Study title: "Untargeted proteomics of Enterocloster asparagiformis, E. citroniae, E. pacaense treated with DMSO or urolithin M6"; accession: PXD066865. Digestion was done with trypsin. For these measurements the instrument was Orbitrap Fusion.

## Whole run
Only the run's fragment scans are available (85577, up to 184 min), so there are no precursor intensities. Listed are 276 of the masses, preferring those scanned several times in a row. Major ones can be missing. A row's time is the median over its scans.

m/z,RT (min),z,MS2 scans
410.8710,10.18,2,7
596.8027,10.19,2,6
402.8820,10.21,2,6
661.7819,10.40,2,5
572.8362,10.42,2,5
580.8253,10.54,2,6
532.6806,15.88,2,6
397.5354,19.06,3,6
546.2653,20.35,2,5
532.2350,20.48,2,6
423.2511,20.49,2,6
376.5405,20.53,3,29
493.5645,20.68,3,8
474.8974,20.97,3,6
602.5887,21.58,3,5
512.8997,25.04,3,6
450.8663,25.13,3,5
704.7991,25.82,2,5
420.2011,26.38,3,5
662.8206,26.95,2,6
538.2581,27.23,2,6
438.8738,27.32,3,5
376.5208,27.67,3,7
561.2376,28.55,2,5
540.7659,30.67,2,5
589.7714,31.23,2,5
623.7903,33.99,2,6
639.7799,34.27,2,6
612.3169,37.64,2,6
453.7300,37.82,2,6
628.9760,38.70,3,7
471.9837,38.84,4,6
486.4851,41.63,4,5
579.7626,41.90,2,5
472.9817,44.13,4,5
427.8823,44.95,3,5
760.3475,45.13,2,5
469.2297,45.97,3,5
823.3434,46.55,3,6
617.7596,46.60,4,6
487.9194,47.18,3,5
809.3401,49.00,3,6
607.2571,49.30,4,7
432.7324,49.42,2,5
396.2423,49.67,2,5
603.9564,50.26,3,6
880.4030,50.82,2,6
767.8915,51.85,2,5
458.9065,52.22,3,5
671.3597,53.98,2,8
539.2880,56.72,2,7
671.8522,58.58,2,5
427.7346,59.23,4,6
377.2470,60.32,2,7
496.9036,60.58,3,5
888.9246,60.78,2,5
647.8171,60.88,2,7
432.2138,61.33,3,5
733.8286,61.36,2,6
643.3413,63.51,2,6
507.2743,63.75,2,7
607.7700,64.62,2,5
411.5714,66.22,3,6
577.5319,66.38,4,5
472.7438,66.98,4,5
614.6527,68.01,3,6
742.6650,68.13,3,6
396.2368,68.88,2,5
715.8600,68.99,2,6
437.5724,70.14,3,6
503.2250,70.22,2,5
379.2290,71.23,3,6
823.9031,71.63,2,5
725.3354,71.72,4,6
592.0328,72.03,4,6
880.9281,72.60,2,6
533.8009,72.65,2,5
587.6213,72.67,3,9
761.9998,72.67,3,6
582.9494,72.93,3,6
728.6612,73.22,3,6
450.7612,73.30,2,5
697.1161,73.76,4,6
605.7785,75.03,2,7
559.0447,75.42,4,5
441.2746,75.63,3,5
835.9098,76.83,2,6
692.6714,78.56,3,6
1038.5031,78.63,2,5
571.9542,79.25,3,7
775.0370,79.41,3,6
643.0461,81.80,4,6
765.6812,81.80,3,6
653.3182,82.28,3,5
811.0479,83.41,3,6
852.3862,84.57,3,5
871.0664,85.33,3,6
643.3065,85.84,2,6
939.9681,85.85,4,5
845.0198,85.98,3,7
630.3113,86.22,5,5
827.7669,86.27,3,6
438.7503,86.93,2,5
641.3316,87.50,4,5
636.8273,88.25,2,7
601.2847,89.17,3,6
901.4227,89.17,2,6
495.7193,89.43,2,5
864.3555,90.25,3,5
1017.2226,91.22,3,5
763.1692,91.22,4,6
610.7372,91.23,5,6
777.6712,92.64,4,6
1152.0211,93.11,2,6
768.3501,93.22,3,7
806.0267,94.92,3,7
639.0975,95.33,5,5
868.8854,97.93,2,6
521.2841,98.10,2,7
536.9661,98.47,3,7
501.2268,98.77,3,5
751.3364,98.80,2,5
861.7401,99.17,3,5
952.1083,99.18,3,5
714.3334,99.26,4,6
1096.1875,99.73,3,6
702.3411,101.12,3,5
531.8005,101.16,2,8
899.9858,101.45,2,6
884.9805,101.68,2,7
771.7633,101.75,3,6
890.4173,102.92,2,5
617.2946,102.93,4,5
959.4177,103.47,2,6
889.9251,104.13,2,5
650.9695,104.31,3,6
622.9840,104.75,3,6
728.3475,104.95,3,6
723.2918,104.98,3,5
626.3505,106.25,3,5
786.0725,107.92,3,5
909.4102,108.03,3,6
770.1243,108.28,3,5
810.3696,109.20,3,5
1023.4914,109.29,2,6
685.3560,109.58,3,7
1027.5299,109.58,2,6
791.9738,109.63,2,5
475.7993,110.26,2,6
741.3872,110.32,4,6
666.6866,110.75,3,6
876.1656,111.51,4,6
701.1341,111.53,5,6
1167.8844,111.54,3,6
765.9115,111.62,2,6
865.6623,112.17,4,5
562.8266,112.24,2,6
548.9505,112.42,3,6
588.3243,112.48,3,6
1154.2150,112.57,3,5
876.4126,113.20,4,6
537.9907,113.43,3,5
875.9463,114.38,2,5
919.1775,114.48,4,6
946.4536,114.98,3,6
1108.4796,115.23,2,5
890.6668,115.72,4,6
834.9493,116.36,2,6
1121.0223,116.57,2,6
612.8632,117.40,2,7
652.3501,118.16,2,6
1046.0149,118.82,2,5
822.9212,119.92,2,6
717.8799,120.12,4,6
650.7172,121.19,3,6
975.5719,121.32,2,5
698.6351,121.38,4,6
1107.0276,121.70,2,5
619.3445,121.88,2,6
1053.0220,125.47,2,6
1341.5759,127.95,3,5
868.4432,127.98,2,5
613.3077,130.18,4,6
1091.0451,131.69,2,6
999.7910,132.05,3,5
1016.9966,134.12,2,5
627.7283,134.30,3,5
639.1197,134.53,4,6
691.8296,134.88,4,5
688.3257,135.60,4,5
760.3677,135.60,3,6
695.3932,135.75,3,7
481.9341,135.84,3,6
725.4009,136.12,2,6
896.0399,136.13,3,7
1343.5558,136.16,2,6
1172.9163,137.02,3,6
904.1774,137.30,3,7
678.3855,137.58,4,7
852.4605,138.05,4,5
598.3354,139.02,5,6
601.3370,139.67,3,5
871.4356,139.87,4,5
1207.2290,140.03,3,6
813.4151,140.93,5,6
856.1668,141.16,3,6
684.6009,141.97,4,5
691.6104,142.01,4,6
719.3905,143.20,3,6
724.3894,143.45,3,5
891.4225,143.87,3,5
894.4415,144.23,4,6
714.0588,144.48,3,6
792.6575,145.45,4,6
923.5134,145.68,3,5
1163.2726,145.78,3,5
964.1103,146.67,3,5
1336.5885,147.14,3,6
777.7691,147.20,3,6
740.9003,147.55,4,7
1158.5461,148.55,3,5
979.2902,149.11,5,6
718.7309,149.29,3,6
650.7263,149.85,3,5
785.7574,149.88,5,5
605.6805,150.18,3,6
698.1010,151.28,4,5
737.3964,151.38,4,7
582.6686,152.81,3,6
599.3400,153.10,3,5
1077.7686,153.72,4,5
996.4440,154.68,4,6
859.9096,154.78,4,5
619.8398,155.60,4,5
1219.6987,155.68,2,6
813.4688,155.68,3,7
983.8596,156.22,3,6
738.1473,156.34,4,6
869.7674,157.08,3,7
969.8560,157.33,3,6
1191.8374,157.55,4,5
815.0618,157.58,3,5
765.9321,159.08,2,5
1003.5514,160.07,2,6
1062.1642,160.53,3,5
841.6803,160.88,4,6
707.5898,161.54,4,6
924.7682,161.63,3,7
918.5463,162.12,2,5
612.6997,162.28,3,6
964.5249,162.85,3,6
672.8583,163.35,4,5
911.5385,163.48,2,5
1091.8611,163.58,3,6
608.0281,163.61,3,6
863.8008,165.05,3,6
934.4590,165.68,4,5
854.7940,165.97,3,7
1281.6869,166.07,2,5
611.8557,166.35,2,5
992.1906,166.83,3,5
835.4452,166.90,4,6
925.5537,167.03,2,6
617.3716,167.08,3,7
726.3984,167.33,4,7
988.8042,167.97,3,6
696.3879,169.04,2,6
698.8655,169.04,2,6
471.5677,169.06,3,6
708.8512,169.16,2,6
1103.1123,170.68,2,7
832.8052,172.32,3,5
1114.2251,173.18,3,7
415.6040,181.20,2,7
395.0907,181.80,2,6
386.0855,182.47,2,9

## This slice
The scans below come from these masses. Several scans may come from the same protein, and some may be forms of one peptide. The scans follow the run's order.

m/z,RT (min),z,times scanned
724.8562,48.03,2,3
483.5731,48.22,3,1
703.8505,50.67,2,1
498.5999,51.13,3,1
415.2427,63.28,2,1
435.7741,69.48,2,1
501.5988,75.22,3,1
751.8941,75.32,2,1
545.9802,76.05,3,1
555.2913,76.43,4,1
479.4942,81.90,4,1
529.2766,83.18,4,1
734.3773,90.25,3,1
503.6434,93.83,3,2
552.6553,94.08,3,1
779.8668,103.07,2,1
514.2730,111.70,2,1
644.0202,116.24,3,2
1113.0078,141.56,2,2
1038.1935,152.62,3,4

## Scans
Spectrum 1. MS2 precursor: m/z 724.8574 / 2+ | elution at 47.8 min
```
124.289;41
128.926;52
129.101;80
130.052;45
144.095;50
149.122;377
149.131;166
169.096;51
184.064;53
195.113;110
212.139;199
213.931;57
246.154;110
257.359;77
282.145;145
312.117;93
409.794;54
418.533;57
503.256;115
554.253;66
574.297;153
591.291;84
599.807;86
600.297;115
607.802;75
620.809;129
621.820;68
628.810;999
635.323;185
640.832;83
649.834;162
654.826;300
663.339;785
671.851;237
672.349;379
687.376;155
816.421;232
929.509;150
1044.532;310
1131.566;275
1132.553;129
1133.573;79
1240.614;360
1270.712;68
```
Interpretation: (ac)-M(ox)KSDIEIAQEAR - secure
Fragment matches: 246.154 y2, 503.256 y4, 574.297 y5, 621.820 y11-NH3++, 687.376 y6, 816.421 y7, 929.509 y8, 1044.532 y9, 1131.566 y10

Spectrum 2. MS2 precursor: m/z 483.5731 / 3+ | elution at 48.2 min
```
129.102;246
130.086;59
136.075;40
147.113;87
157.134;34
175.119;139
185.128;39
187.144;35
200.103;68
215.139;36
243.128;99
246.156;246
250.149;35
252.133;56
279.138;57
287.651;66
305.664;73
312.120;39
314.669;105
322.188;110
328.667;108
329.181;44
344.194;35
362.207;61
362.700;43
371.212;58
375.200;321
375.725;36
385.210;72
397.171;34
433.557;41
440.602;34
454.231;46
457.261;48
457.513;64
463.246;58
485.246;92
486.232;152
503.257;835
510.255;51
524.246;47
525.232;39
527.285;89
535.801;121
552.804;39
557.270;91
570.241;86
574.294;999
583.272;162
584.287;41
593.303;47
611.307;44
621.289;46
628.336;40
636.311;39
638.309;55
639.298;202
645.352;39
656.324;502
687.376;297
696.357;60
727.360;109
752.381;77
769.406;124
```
The same neutral mass as scan 1, in a different charge state and at about the same time. Recurring here: scan 1's y2, y4, y5 and y6.
Interpretation: (ac)-M(ox)KSDIEIAQEAR - probable; alternatively M(ox)K(ac)SDIEIAQEAR - outside chance
Too few site-determining ions to place the modification firmly.
Fragment matches (best match): 157.134 internal IA-CO, 175.119 y1, 185.128 internal IA, 200.103 internal AQ, 243.128 y4-H2O++, 246.156 y2, 252.133 y4++, 279.138 y5-NH3++, 287.651 y5++, 344.194 y6++, 375.200 y3, 485.246 y4-H2O, 486.232 y4-NH3, 503.257 y4, 557.270 y5-NH3, 574.294 y5, 687.376 y6

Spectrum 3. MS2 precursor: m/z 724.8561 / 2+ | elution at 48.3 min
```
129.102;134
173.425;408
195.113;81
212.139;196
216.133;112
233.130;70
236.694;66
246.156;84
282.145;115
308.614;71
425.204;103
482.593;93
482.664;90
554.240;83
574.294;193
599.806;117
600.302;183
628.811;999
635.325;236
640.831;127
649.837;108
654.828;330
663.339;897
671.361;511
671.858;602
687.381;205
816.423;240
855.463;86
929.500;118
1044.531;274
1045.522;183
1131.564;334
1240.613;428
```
Same neutral mass as scan 2, at another charge and at about the same time. The peaks in common include scan 2's y2, y5 and y6.
Interpretation: (ac)-M(ox)KSDIEIAQEAR - secure
Fragment matches: 246.156 y2, 574.294 y5, 687.381 y6, 816.423 y7, 929.500 y8, 1044.531 y9, 1131.564 y10

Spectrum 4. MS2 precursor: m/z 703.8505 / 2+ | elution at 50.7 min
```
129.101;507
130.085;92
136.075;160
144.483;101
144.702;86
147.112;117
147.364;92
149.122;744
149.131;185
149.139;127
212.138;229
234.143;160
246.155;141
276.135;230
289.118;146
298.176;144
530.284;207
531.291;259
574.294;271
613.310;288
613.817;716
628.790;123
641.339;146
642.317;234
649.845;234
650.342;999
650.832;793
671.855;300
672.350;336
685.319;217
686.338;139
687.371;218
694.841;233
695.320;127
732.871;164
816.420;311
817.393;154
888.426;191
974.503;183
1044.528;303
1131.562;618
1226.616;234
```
Compared with scan 2, this peptide measures about 42.01 Da lighter. The peaks in common include that scan's y2, y5 and y6.
Interpretation: M(ox)KSDIEIAQEAR - secure
Fragment matches: 212.138 b2-CH4SO, 246.155 y2, 276.135 b2, 574.294 y5, 687.371 y6, 694.841 parent-H2O++, 816.420 y7, 1044.528 y9, 1131.562 y10

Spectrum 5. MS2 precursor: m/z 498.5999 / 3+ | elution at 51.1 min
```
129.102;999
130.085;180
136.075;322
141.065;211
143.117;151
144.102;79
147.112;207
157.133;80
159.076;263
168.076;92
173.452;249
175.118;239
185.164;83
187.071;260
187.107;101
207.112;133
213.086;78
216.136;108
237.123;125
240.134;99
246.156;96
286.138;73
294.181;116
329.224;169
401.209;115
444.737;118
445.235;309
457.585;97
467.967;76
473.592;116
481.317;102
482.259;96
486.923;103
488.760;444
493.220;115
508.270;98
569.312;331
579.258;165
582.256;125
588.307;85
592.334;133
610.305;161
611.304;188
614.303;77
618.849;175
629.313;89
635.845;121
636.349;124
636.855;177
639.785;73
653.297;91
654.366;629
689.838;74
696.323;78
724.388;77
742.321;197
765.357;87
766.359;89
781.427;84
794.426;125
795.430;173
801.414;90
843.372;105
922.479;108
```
Interpretation: GEAVSKEEELKFK - probable
Fragment matches: 129.102 y1-H2O, 130.085 y1-NH3, 147.112 y1, 159.076 a2, 187.071 b2, 294.181 y2, 569.312 y9++, 618.849 y10++, 654.366 y11++, 922.479 y7

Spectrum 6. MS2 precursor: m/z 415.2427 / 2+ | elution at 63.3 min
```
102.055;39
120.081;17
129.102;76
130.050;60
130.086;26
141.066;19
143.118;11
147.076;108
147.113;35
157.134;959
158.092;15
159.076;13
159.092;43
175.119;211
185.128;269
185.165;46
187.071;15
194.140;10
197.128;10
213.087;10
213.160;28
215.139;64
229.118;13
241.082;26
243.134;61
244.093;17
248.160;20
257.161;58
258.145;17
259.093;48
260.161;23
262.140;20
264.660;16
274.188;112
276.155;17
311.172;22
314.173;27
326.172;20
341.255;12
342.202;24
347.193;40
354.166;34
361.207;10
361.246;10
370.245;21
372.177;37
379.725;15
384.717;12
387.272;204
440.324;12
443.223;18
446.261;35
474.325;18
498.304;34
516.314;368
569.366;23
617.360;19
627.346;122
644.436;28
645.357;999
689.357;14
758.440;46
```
Interpretation: ALEEIVR - secure
Fragment matches: 102.055 Imm-E, 157.134 a2, 158.092 y1-NH3, 175.119 y1, 185.128 b2, 185.165 internal IV-CO, 213.160 internal IV, 215.139 internal LE-CO, 241.082 internal EE-H2O, 243.134 internal LE, 257.161 y2-NH3, 259.093 internal EE, 274.188 y2, 314.173 b3, 342.202 internal EIV, 354.166 internal LEE-H2O, 370.245 y3-NH3, 372.177 internal LEE, 379.725 y6++, 387.272 y3, 498.304 y4-H2O, 516.314 y4, 627.346 y5-H2O, 645.357 y5, 758.440 y6

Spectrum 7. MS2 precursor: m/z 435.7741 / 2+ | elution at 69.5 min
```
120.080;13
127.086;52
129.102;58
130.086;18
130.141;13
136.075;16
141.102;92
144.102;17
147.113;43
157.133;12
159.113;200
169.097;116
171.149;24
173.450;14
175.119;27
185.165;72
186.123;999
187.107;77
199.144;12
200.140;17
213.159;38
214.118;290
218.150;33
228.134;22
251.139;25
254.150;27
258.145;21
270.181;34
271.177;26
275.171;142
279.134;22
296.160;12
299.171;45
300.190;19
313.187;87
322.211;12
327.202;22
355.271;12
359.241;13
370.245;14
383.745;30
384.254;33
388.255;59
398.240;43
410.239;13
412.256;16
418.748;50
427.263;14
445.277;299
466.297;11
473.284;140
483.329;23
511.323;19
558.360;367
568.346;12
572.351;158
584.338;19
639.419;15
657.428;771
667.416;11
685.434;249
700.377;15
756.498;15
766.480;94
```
Interpretation: NVVIGLGAK - secure
Fragment matches: 129.102 y1-H2O, 130.086 y1-NH3, 147.113 y1, 171.149 internal VV-CO, 185.165 internal VI-CO, 186.123 a2, 199.144 internal VV, 200.140 y2-H2O, 213.159 internal VI, 214.118 b2, 218.150 y2, 228.134 internal GLG, 258.145 y3-NH3, 270.181 internal VIG, 275.171 y3, 296.160 b3-NH3, 299.171 internal GLGA, 313.187 b3, 370.245 y4-H2O, 388.255 y4, 427.263 parent-NH3++, 445.277 y5, 558.360 y6, 657.428 y7, 756.498 y8

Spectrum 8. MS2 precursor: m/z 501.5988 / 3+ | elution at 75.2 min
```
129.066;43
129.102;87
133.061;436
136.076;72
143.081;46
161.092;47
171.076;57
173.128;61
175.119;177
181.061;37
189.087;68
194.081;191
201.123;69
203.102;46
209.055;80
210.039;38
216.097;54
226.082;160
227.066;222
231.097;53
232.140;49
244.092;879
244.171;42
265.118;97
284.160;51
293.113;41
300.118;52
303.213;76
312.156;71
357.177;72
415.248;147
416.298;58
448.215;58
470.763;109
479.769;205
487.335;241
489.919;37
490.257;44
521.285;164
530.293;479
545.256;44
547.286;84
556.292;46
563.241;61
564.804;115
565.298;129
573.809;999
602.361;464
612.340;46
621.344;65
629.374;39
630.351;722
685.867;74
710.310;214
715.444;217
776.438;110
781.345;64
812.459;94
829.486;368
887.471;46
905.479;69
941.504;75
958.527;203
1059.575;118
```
Interpretation: DQLSTENLDALKR - secure
Fragment matches: 161.092 internal ST-CO, 171.076 internal ST-H2O, 173.128 internal LS-CO, 175.119 y1, 189.087 internal ST, 201.123 internal LS, 203.102 internal TE-CO, 216.097 a2, 226.082 b2-H2O, 227.066 b2-NH3, 231.097 internal TE, 244.092 b2, 244.171 y4++, 303.213 y2, 357.177 b3, 415.248 y7++, 416.298 y3, 470.763 y8-H2O++, 479.769 y8++, 487.335 y4, 521.285 y9-H2O++, 530.293 y9++, 545.256 b5, 564.804 y10-H2O++, 565.298 y10-NH3++, 573.809 y10++, 602.361 y5, 621.344 y11-H2O++, 630.351 y11++, 685.867 y12-NH3++, 715.444 y6, 812.459 y7-NH3, 829.486 y7, 941.504 y8-NH3, 958.527 y8, 1059.575 y9

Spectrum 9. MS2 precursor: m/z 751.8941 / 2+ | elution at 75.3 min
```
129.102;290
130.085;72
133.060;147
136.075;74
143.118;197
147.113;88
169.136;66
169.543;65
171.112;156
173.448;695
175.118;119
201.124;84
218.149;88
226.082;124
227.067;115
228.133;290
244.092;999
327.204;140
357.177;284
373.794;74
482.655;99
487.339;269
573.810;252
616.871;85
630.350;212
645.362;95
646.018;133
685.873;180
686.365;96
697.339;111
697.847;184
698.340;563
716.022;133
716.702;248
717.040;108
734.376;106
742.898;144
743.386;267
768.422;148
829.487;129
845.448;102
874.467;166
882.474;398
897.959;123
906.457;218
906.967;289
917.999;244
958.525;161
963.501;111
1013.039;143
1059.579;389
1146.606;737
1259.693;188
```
The same neutral mass as scan 8, in a different charge state and at about the same time. The peaks in common include scan 8's b3, y1, y4, y7, y8, y9, y10++ and y11++.
Interpretation: DQLSTENLDALKR - secure
Fragment matches: 175.118 y1, 201.124 internal LS, 226.082 b2-H2O, 227.067 b2-NH3, 228.133 internal NL, 244.092 b2, 357.177 b3, 487.339 y4, 573.810 y10++, 630.350 y11++, 685.873 y12-NH3++, 743.386 parent-NH3++, 829.487 y7, 958.525 y8, 1059.579 y9, 1146.606 y10, 1259.693 y11

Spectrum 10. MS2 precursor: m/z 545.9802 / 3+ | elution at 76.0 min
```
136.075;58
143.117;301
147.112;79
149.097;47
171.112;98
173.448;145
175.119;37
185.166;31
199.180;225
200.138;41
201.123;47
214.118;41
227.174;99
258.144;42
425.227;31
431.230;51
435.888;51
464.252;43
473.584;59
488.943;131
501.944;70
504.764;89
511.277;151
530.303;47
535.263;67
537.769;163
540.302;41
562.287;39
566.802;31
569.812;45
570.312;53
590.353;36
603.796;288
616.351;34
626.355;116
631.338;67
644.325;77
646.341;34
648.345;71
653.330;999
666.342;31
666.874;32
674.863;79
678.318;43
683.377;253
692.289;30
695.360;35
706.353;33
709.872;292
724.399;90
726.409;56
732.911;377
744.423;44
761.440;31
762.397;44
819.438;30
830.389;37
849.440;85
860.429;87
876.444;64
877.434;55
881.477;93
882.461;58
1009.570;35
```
Interpretation: GIVNLEKHIENIQK isolated at M+1 - secure
Fragment matches: 143.117 a2, 147.112 y1, 171.112 b2, 258.144 y2-NH3, 488.943 y12+++, 569.812 y9++, 570.312 y9++ isotope, 626.355 b6, 631.338 y5, 674.863 y11-NH3++, 683.377 y11++, 724.399 y12-NH3++, 726.409 y6-H2O, 732.911 y12++, 744.423 y6, 881.477 y7, 1009.570 y8

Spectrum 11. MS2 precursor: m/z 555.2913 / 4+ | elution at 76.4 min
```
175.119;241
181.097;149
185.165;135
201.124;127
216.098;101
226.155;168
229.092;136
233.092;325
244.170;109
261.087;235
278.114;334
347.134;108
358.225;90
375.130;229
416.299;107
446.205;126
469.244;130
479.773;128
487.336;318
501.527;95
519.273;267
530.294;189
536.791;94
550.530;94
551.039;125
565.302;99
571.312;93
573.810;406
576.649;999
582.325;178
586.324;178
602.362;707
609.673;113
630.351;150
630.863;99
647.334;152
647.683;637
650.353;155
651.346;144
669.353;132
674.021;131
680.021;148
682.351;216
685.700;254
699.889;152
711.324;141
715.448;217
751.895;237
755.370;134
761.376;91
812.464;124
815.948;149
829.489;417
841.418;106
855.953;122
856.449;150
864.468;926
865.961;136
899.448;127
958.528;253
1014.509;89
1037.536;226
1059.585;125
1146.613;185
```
Relative to scan 8, the neutral mass is about 715.36 Da heavier. Recurring here: scan 8's y6, y7, y8, y8++, y9, y9++, y10++ and y11++.
Interpretation: YNGGVPKDQLSTENLDALKR - secure
Fragment matches: 175.119 y1, 201.124 internal LS, 226.155 internal PK, 229.092 internal NGG, 244.170 y4++, 261.087 b2-NH3, 278.114 b2, 358.225 y6++, 375.130 b4-NH3, 416.299 y3, 469.244 internal PKDQ, 479.773 y8++, 487.336 y4, 530.294 y9++, 551.039 parent-NH3++++, 565.302 y10-NH3++, 573.810 y10++, 576.649 y15+++, 582.325 internal PKDQL, 602.362 y5, 609.673 y16+++, 630.351 y11++, 647.683 y18+++, 669.353 internal PKDQLS, 685.700 y19+++, 715.448 y6, 751.895 y13++, 812.464 y7-NH3, 815.948 y14++, 829.489 y7, 855.953 y15-NH3++, 856.449 y15-NH3++ isotope, 864.468 y15++, 958.528 y8, 1059.585 y9, 1146.613 y10

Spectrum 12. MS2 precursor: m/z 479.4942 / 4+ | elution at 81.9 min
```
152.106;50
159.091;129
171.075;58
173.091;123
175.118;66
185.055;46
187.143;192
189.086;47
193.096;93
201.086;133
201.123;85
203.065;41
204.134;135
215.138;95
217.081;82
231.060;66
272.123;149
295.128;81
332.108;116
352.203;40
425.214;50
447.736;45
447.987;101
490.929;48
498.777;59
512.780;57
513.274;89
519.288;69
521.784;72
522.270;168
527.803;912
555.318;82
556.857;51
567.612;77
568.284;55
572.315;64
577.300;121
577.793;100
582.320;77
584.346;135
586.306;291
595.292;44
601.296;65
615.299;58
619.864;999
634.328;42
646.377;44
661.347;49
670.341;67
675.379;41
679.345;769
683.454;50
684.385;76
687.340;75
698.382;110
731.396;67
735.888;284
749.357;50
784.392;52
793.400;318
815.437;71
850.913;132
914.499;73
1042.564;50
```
Interpretation: LTDDLWEQVKDRPDGK - secure
Fragment matches: 159.091 Imm-W, 187.143 a2, 189.086 internal TD-CO, 203.065 internal DD-CO, 204.134 y2, 215.138 b2, 217.081 internal TD, 231.060 internal DD, 332.108 internal TDD, 490.929 y12+++, 512.780 y9-H2O++, 513.274 y9-NH3++, 521.784 y9++, 567.612 y14+++, 572.315 y5, 577.300 y10-H2O++, 577.793 y10-NH3++, 586.306 y10++, 601.296 y15+++, 670.341 y11-H2O++, 679.345 y11++, 687.340 y6, 735.888 y12++, 784.392 y13-H2O++, 793.400 y13++, 815.437 y7, 850.913 y14++, 914.499 y8, 1042.564 y9

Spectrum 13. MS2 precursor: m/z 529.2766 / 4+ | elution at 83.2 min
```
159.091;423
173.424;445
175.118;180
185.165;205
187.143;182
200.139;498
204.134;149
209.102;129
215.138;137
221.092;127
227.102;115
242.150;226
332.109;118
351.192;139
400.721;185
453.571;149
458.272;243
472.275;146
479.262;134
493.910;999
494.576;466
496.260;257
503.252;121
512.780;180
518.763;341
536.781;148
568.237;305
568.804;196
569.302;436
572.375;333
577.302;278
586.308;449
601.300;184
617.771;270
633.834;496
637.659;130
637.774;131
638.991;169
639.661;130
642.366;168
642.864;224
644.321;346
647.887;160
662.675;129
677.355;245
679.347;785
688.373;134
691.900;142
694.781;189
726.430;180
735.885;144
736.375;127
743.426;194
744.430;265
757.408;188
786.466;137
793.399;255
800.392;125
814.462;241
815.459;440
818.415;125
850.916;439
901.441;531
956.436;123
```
Against scan 12, this peptide measures about 199.13 Da heavier. The peaks in common include scan 12's y2, y10++, y11++, y12++, y13++, y14++ and y15+++.
Interpretation: AKLTDDLWEQVKDRPDGK - probable
Fragment matches: 159.091 Imm-W, 200.139 b2, 204.134 y2, 332.109 internal TDD, 512.780 y9-H2O++, 577.302 y10-H2O++, 586.308 y10++, 601.300 y15+++, 637.659 b16+++, 638.991 y16+++, 644.321 b6, 679.347 y11++, 735.885 y12++, 757.408 b7, 793.399 y13++, 850.916 y14++, 901.441 y15++

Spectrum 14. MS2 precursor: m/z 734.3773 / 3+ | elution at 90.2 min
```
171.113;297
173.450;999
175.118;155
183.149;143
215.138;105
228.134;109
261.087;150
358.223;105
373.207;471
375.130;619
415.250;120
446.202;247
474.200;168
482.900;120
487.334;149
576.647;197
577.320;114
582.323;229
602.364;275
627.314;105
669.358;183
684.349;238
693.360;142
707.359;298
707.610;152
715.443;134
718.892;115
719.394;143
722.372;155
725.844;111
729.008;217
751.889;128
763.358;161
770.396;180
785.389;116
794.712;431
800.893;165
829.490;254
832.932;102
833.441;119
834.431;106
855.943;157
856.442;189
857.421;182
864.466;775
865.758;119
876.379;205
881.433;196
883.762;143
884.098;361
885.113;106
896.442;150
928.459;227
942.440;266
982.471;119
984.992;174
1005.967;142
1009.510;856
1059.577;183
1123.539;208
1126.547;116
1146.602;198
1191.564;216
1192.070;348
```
Relative to scan 11, the neutral mass is about 17.03 Da lighter. The peaks in common include that scan's y5, y6, y6++, y7, y9, y10, y13++ and y15++. Moved by the same mass: that scan's b2 to 261.087.
Interpretation: YN(-nh3)GGVPKDQLSTENLDALKR - favoured
Fragment matches: 175.118 y1, 261.087 b2, 358.223 y6++, 375.130 b4, 415.250 y7++, 446.202 a5, 474.200 b5, 487.334 y4, 582.323 internal PKDQL, 602.364 y5, 669.358 internal PKDQLS, 715.443 y6, 751.889 y13++, 829.490 y7, 855.943 y15-NH3++, 856.442 y15-NH3++ isotope, 864.466 y15++, 942.440 b9, 1059.577 y9, 1146.602 y10

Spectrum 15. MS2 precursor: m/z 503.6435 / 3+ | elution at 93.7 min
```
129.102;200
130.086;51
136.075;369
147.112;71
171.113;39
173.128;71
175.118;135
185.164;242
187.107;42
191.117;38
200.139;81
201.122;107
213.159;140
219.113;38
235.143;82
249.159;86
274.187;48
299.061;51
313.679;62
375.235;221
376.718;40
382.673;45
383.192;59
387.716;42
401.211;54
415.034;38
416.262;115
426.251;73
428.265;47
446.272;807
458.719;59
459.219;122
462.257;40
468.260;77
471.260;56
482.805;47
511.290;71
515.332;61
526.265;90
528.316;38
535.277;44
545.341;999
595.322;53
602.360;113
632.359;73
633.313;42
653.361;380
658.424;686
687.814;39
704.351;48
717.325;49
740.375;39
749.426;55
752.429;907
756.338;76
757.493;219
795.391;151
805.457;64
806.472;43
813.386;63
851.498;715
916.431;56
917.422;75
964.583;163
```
Interpretation: AGLKPDAVVLVATVR - secure
Fragment matches: 171.113 internal GL, 173.128 internal TV-CO, 175.118 y1, 185.164 internal VL-CO, 201.122 internal TV, 213.159 internal VL, 274.187 y2, 375.235 y3, 376.718 b8++, 383.192 internal PDAV, 426.251 b9++, 428.265 y4-H2O, 446.272 y4, 528.316 y5-NH3, 545.341 y5, 653.361 b7, 658.424 y6, 752.429 b8, 757.493 y7, 851.498 b9, 964.583 b10

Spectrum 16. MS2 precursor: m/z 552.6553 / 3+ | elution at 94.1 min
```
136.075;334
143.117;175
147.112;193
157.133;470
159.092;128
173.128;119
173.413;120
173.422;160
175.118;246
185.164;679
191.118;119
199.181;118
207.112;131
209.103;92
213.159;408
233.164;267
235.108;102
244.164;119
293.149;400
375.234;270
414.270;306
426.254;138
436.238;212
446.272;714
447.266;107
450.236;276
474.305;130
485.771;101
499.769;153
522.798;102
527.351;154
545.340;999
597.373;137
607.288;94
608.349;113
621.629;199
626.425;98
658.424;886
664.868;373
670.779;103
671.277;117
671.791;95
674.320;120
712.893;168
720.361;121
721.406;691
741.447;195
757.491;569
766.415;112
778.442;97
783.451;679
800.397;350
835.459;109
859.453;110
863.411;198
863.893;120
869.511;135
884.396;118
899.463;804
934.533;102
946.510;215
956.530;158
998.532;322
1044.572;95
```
Relative to scan 15, this peptide measures about 147.04 Da heavier. Recurring here: that scan's y1, y3, y4, y5, y6 and y7. Shifted by that mass, divided by the ion's charge: scan 15's b7 to 800.397 (b8 here), b8 to 899.463 (b9 here), b8++ to 450.236 (b9++ here), b9 to 998.532 (b10 here), b9++ to 499.769 (b10++ here).
Interpretation: M(ox)AGLKPDAVVLVATVR - probable
Fragment matches: 175.118 y1, 375.234 y3, 446.272 y4, 450.236 b9++, 499.769 b10++, 545.340 y5, 658.424 y6, 757.491 y7, 800.397 b8, 899.463 b9, 934.533 b10-CH4SO, 998.532 b10

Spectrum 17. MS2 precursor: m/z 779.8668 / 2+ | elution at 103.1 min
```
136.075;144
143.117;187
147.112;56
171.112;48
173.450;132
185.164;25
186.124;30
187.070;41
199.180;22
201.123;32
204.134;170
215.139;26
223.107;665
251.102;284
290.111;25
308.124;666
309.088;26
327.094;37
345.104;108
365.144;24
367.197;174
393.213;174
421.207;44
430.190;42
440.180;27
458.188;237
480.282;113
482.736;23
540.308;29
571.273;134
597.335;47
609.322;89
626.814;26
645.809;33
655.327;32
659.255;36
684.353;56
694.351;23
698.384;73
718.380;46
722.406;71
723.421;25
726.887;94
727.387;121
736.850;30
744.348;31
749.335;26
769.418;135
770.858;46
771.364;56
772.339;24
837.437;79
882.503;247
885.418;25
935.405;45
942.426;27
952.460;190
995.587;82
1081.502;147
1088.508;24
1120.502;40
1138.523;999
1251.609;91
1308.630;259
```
Interpretation: SYGIGEDDLELYGK - secure
Fragment matches: 136.075 Imm-Y, 143.117 internal GI-CO, 147.112 y1, 171.112 internal GI, 186.124 y2-H2O, 187.070 internal GE, 204.134 y2, 223.107 a2, 251.102 b2, 290.111 b3-H2O, 308.124 b3, 367.197 y3, 393.213 a4, 421.207 b4, 480.282 y4, 609.322 y5, 645.809 y12-H2O++, 722.406 y6, 770.858 parent-H2O++, 771.364 parent-H2O++ isotope, 837.437 y7, 952.460 y8, 1081.502 y9, 1138.523 y10, 1251.609 y11, 1308.630 y12

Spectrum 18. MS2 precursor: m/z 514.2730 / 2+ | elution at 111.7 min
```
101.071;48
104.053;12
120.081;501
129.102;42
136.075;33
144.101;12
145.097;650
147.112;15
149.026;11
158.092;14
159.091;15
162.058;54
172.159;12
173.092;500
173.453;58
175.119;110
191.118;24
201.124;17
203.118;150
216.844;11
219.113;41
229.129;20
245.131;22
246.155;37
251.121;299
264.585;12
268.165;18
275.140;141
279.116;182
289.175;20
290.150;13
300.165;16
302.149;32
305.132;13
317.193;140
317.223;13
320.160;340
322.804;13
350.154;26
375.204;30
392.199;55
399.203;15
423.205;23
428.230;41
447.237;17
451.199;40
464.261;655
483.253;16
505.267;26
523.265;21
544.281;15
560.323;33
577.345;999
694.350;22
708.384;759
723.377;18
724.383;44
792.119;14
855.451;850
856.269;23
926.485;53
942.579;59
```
Interpretation: TAFMLFAAR - secure
Fragment matches: 104.053 Imm-M, 120.081 Imm-F, 145.097 a2, 158.092 y1-NH3, 173.092 b2, 175.119 y1, 191.118 internal AF-CO, 219.113 internal AF, 229.129 y2-NH3, 245.131 internal ML, 246.155 y2, 251.121 internal FM-CO, 279.116 internal FM, 289.175 y5++, 290.150 internal FAA, 300.165 y3-NH3, 302.149 b3-H2O, 317.193 y3, 320.160 b3, 350.154 internal AFM, 392.199 internal FML, 423.205 a4, 428.230 y7++, 447.237 y4-NH3, 451.199 b4, 464.261 y4, 505.267 parent-H2O++, 560.323 y5-NH3, 577.345 y5, 708.384 y6, 855.451 y7, 926.485 y8

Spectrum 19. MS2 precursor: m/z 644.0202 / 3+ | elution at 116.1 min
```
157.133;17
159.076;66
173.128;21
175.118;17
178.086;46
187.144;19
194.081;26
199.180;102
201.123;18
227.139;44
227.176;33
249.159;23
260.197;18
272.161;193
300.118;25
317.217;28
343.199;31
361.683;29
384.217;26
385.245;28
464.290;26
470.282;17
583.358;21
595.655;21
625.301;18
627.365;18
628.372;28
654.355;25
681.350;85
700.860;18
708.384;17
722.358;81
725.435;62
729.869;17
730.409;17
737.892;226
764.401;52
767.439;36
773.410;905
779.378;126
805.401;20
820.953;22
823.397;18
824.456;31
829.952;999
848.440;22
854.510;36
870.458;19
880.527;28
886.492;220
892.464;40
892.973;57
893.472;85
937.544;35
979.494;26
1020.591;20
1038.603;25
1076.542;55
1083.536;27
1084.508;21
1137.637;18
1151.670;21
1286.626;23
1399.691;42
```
Interpretation: SAIIALREPSLGPC[+58.0055]FGIK - probable
Fragment matches: 159.076 b2, 173.128 internal SL-CO, 199.180 internal II-CO, 201.123 internal SL, 227.176 internal II, 260.197 y2, 272.161 b3, 317.217 y3, 361.683 y6++, 385.245 b4, 464.290 y4, 625.301 y5, 681.350 y12++, 722.358 y6, 737.892 y13++, 764.401 y14-H2O++, 773.410 y14++, 779.378 y7, 820.953 y15-H2O++, 829.952 y15++, 854.510 b8, 886.492 y16++, 892.464 y8, 979.494 y9, 1020.591 b10-H2O, 1038.603 b10, 1076.542 y10, 1151.670 b11

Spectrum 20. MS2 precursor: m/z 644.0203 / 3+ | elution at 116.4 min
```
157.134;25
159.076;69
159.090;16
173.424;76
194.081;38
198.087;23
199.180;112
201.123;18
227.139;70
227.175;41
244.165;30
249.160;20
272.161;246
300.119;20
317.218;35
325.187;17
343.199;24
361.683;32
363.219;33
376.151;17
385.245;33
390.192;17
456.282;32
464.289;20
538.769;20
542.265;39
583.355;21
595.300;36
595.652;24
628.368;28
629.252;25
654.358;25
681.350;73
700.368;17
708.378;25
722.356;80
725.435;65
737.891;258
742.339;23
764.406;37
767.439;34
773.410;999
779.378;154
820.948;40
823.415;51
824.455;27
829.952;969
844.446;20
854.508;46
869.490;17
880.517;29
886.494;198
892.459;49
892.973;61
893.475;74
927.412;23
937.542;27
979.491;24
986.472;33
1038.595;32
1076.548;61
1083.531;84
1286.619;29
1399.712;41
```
The same precursor as scan 19 and at about the same time. Recurring here: that scan's y8, y9, y10, y12++, y13++, y14++, y15++ and y16++.
Interpretation: SAIIALREPSLGPC[+58.0055]FGIK - probable
Fragment matches: 159.076 b2, 199.180 internal II-CO, 201.123 internal SL, 227.175 internal II, 244.165 a3, 272.161 b3, 317.218 y3, 361.683 y6++, 385.245 b4, 390.192 y7++, 456.282 b5, 464.289 y4, 681.350 y12++, 722.356 y6, 737.891 y13++, 764.406 y14-H2O++, 773.410 y14++, 779.378 y7, 820.948 y15-H2O++, 829.952 y15++, 854.508 b8, 886.494 y16++, 892.459 y8, 979.491 y9, 1038.595 b10, 1076.548 y10

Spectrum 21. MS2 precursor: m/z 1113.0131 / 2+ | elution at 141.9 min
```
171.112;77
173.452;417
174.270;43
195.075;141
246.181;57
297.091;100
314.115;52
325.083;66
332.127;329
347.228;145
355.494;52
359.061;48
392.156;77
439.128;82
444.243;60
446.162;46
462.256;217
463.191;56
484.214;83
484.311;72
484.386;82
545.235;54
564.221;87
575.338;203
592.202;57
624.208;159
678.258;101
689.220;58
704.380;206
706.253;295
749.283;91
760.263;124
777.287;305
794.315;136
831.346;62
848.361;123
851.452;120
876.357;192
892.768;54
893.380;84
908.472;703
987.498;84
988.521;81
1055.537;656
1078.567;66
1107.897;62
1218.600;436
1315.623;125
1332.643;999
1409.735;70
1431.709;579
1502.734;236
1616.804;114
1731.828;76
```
Interpretation: GIC[+58.0055]YNNAVNYFGFELDTVK - probable
Fragment matches: 171.112 b2, 246.181 y2, 297.091 internal C[+58.0055]Y-CO, 314.115 b3-H2O, 325.083 internal C[+58.0055]Y, 332.127 b3, 347.228 y3, 392.156 internal YNN, 439.128 internal C[+58.0055]YN, 444.243 y4-H2O, 462.256 y4, 463.191 internal YNNA, 575.338 y5, 592.202 b5-NH3, 704.380 y6, 706.253 b6-NH3, 777.287 b7-NH3, 794.315 b7, 851.452 y7, 876.357 b8-NH3, 893.380 b8, 908.472 y8, 1055.537 y9, 1218.600 y10, 1315.623 y11-NH3, 1332.643 y11, 1431.709 y12, 1502.734 y13, 1616.804 y14

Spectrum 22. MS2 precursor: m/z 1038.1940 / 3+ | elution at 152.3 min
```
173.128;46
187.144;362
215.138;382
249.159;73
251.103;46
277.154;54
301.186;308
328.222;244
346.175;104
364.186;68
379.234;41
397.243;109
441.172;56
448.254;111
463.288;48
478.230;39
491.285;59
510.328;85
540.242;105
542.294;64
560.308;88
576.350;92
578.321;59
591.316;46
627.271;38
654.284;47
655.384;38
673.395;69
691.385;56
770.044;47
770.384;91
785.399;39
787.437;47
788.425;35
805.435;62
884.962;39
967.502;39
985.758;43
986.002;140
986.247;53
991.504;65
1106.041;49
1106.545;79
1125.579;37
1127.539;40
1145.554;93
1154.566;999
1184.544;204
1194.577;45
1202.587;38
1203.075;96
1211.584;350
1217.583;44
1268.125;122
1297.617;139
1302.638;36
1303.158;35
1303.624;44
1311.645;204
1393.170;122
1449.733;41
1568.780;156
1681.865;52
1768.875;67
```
Interpretation: TILYSLNPNDNVSIGTIIGC[+58.0055]FQDKFPGK - probable
Fragment matches: 187.144 a2, 215.138 b2, 249.159 internal LY-CO, 251.103 internal YS, 277.154 internal LY, 301.186 y3, 328.222 b3, 346.175 internal LYS-H2O, 364.186 internal LYS, 441.172 internal NPND, 448.254 y4, 463.288 a4, 478.230 internal YSLN, 491.285 b4, 540.242 internal PNDNV, 560.308 b5-H2O, 576.350 y5, 578.321 b5, 627.271 internal PNDNVS, 673.395 b6-H2O, 691.385 y6, 787.437 b7-H2O, 788.425 b7-NH3, 805.435 b7, 884.962 y16++, 991.504 y18++, 1106.041 y20++, 1106.545 y20++ isotope, 1145.554 y21-H2O++, 1154.566 y21++, 1184.544 y10, 1202.587 y22-H2O++, 1203.075 y22-NH3++, 1211.584 y22++, 1268.125 y23++, 1297.617 y11, 1302.638 y24-H2O++, 1311.645 y24++, 1393.170 y25++, 1449.733 y26++, 1568.780 y14, 1681.865 y15, 1768.875 y16

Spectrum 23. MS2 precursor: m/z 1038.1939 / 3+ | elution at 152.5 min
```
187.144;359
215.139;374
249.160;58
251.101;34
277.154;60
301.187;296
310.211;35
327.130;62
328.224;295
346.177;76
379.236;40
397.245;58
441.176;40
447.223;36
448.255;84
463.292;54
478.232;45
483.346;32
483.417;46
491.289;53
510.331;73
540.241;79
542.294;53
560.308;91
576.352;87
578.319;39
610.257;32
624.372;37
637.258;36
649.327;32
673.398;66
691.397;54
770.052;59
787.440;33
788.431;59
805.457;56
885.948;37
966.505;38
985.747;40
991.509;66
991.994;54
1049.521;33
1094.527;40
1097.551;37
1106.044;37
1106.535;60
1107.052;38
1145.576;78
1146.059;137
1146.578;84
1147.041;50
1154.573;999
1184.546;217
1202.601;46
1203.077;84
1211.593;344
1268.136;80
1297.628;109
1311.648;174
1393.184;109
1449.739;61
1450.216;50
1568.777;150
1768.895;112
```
The same precursor as scan 22 and at about the same time. Shared peaks include that scan's y18++, y20++, y21++, y22++, y23++, y24++, y25++ and y26++.
Interpretation: TILYSLNPNDNVSIGTIIGC[+58.0055]FQDKFPGK - probable
Fragment matches: 187.144 a2, 215.139 b2, 249.160 internal LY-CO, 277.154 internal LY, 301.187 y3, 310.211 b3-H2O, 327.130 internal PND, 328.224 b3, 441.176 internal NPND, 448.255 y4, 463.292 a4, 478.232 internal YSLN, 491.289 b4, 540.241 internal PNDNV, 560.308 b5-H2O, 576.352 y5, 578.319 b5, 649.327 y11++, 673.398 b6-H2O, 691.397 b6, 787.440 b7-H2O, 788.431 b7-NH3, 805.457 b7, 966.505 y8, 991.509 y18++, 1106.044 y20++, 1145.576 y21-H2O++, 1146.059 y21-NH3++, 1154.573 y21++, 1184.546 y10, 1202.601 y22-H2O++, 1203.077 y22-NH3++, 1211.593 y22++, 1268.136 y23++, 1297.628 y11, 1311.648 y24++, 1393.184 y25++, 1449.739 y26++, 1568.777 y14, 1768.895 y16

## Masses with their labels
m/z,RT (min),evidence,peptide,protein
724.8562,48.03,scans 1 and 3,(ac)-M(ox)KSDIEIAQEAR,fhs
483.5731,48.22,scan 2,(ac)-M(ox)KSDIEIAQEAR (site uncertain),fhs
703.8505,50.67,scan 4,M(ox)KSDIEIAQEAR,fhs
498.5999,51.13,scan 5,GEAVSKEEELKFK,uxaC
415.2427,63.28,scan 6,ALEEIVR,uxaC
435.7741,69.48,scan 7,NVVIGLGAK,fhs
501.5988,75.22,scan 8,DQLSTENLDALKR,fhs
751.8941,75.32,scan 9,DQLSTENLDALKR,fhs
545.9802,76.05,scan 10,GIVNLEKHIENIQK isolated at M+1,fhs
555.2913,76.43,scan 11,YNGGVPKDQLSTENLDALKR,fhs
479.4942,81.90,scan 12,LTDDLWEQVKDRPDGK,fhs
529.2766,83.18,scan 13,AKLTDDLWEQVKDRPDGK,fhs
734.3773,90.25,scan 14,YN(-nh3)GGVPKDQLSTENLDALKR (uncertain),"fhs, if the peptide is right"
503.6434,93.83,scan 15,AGLKPDAVVLVATVR,fhs
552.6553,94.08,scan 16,M(ox)AGLKPDAVVLVATVR,fhs
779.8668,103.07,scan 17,SYGIGEDDLELYGK,fhs
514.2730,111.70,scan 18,TAFMLFAAR,uxaC
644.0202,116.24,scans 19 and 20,SAIIALREPSLGPC[+58.0055]FGIK,fhs
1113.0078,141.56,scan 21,GIC[+58.0055]YNNAVNYFGFELDTVK,uxaC
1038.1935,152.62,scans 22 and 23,TILYSLNPNDNVSIGTIIGC[+58.0055]FQDKFPGK,uxaC

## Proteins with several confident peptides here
- Scans 1, 2, 3, 4, 7, 8, 9, 10, 11, 12, 13, 15, 16, 17, 19 and 20: 11 peptides of Formate--tetrahydrofolate ligase (fhs, C0D989, [Clostridium] asparagiforme). These scans cover residues 1-12, 22-35, 38-55, 88-105, 176-184, 317-332 and 336-369 of its 556 residues. Scan 14 may belong here too.
- Scans 5, 6, 18, 21, 22 and 23: 5 peptides of Uronate isomerase (uxaC, A0A3E2VL55, Enterocloster citroniae). These scans cover residues 263-284, 345-372 and 446-471 of its 471 residues.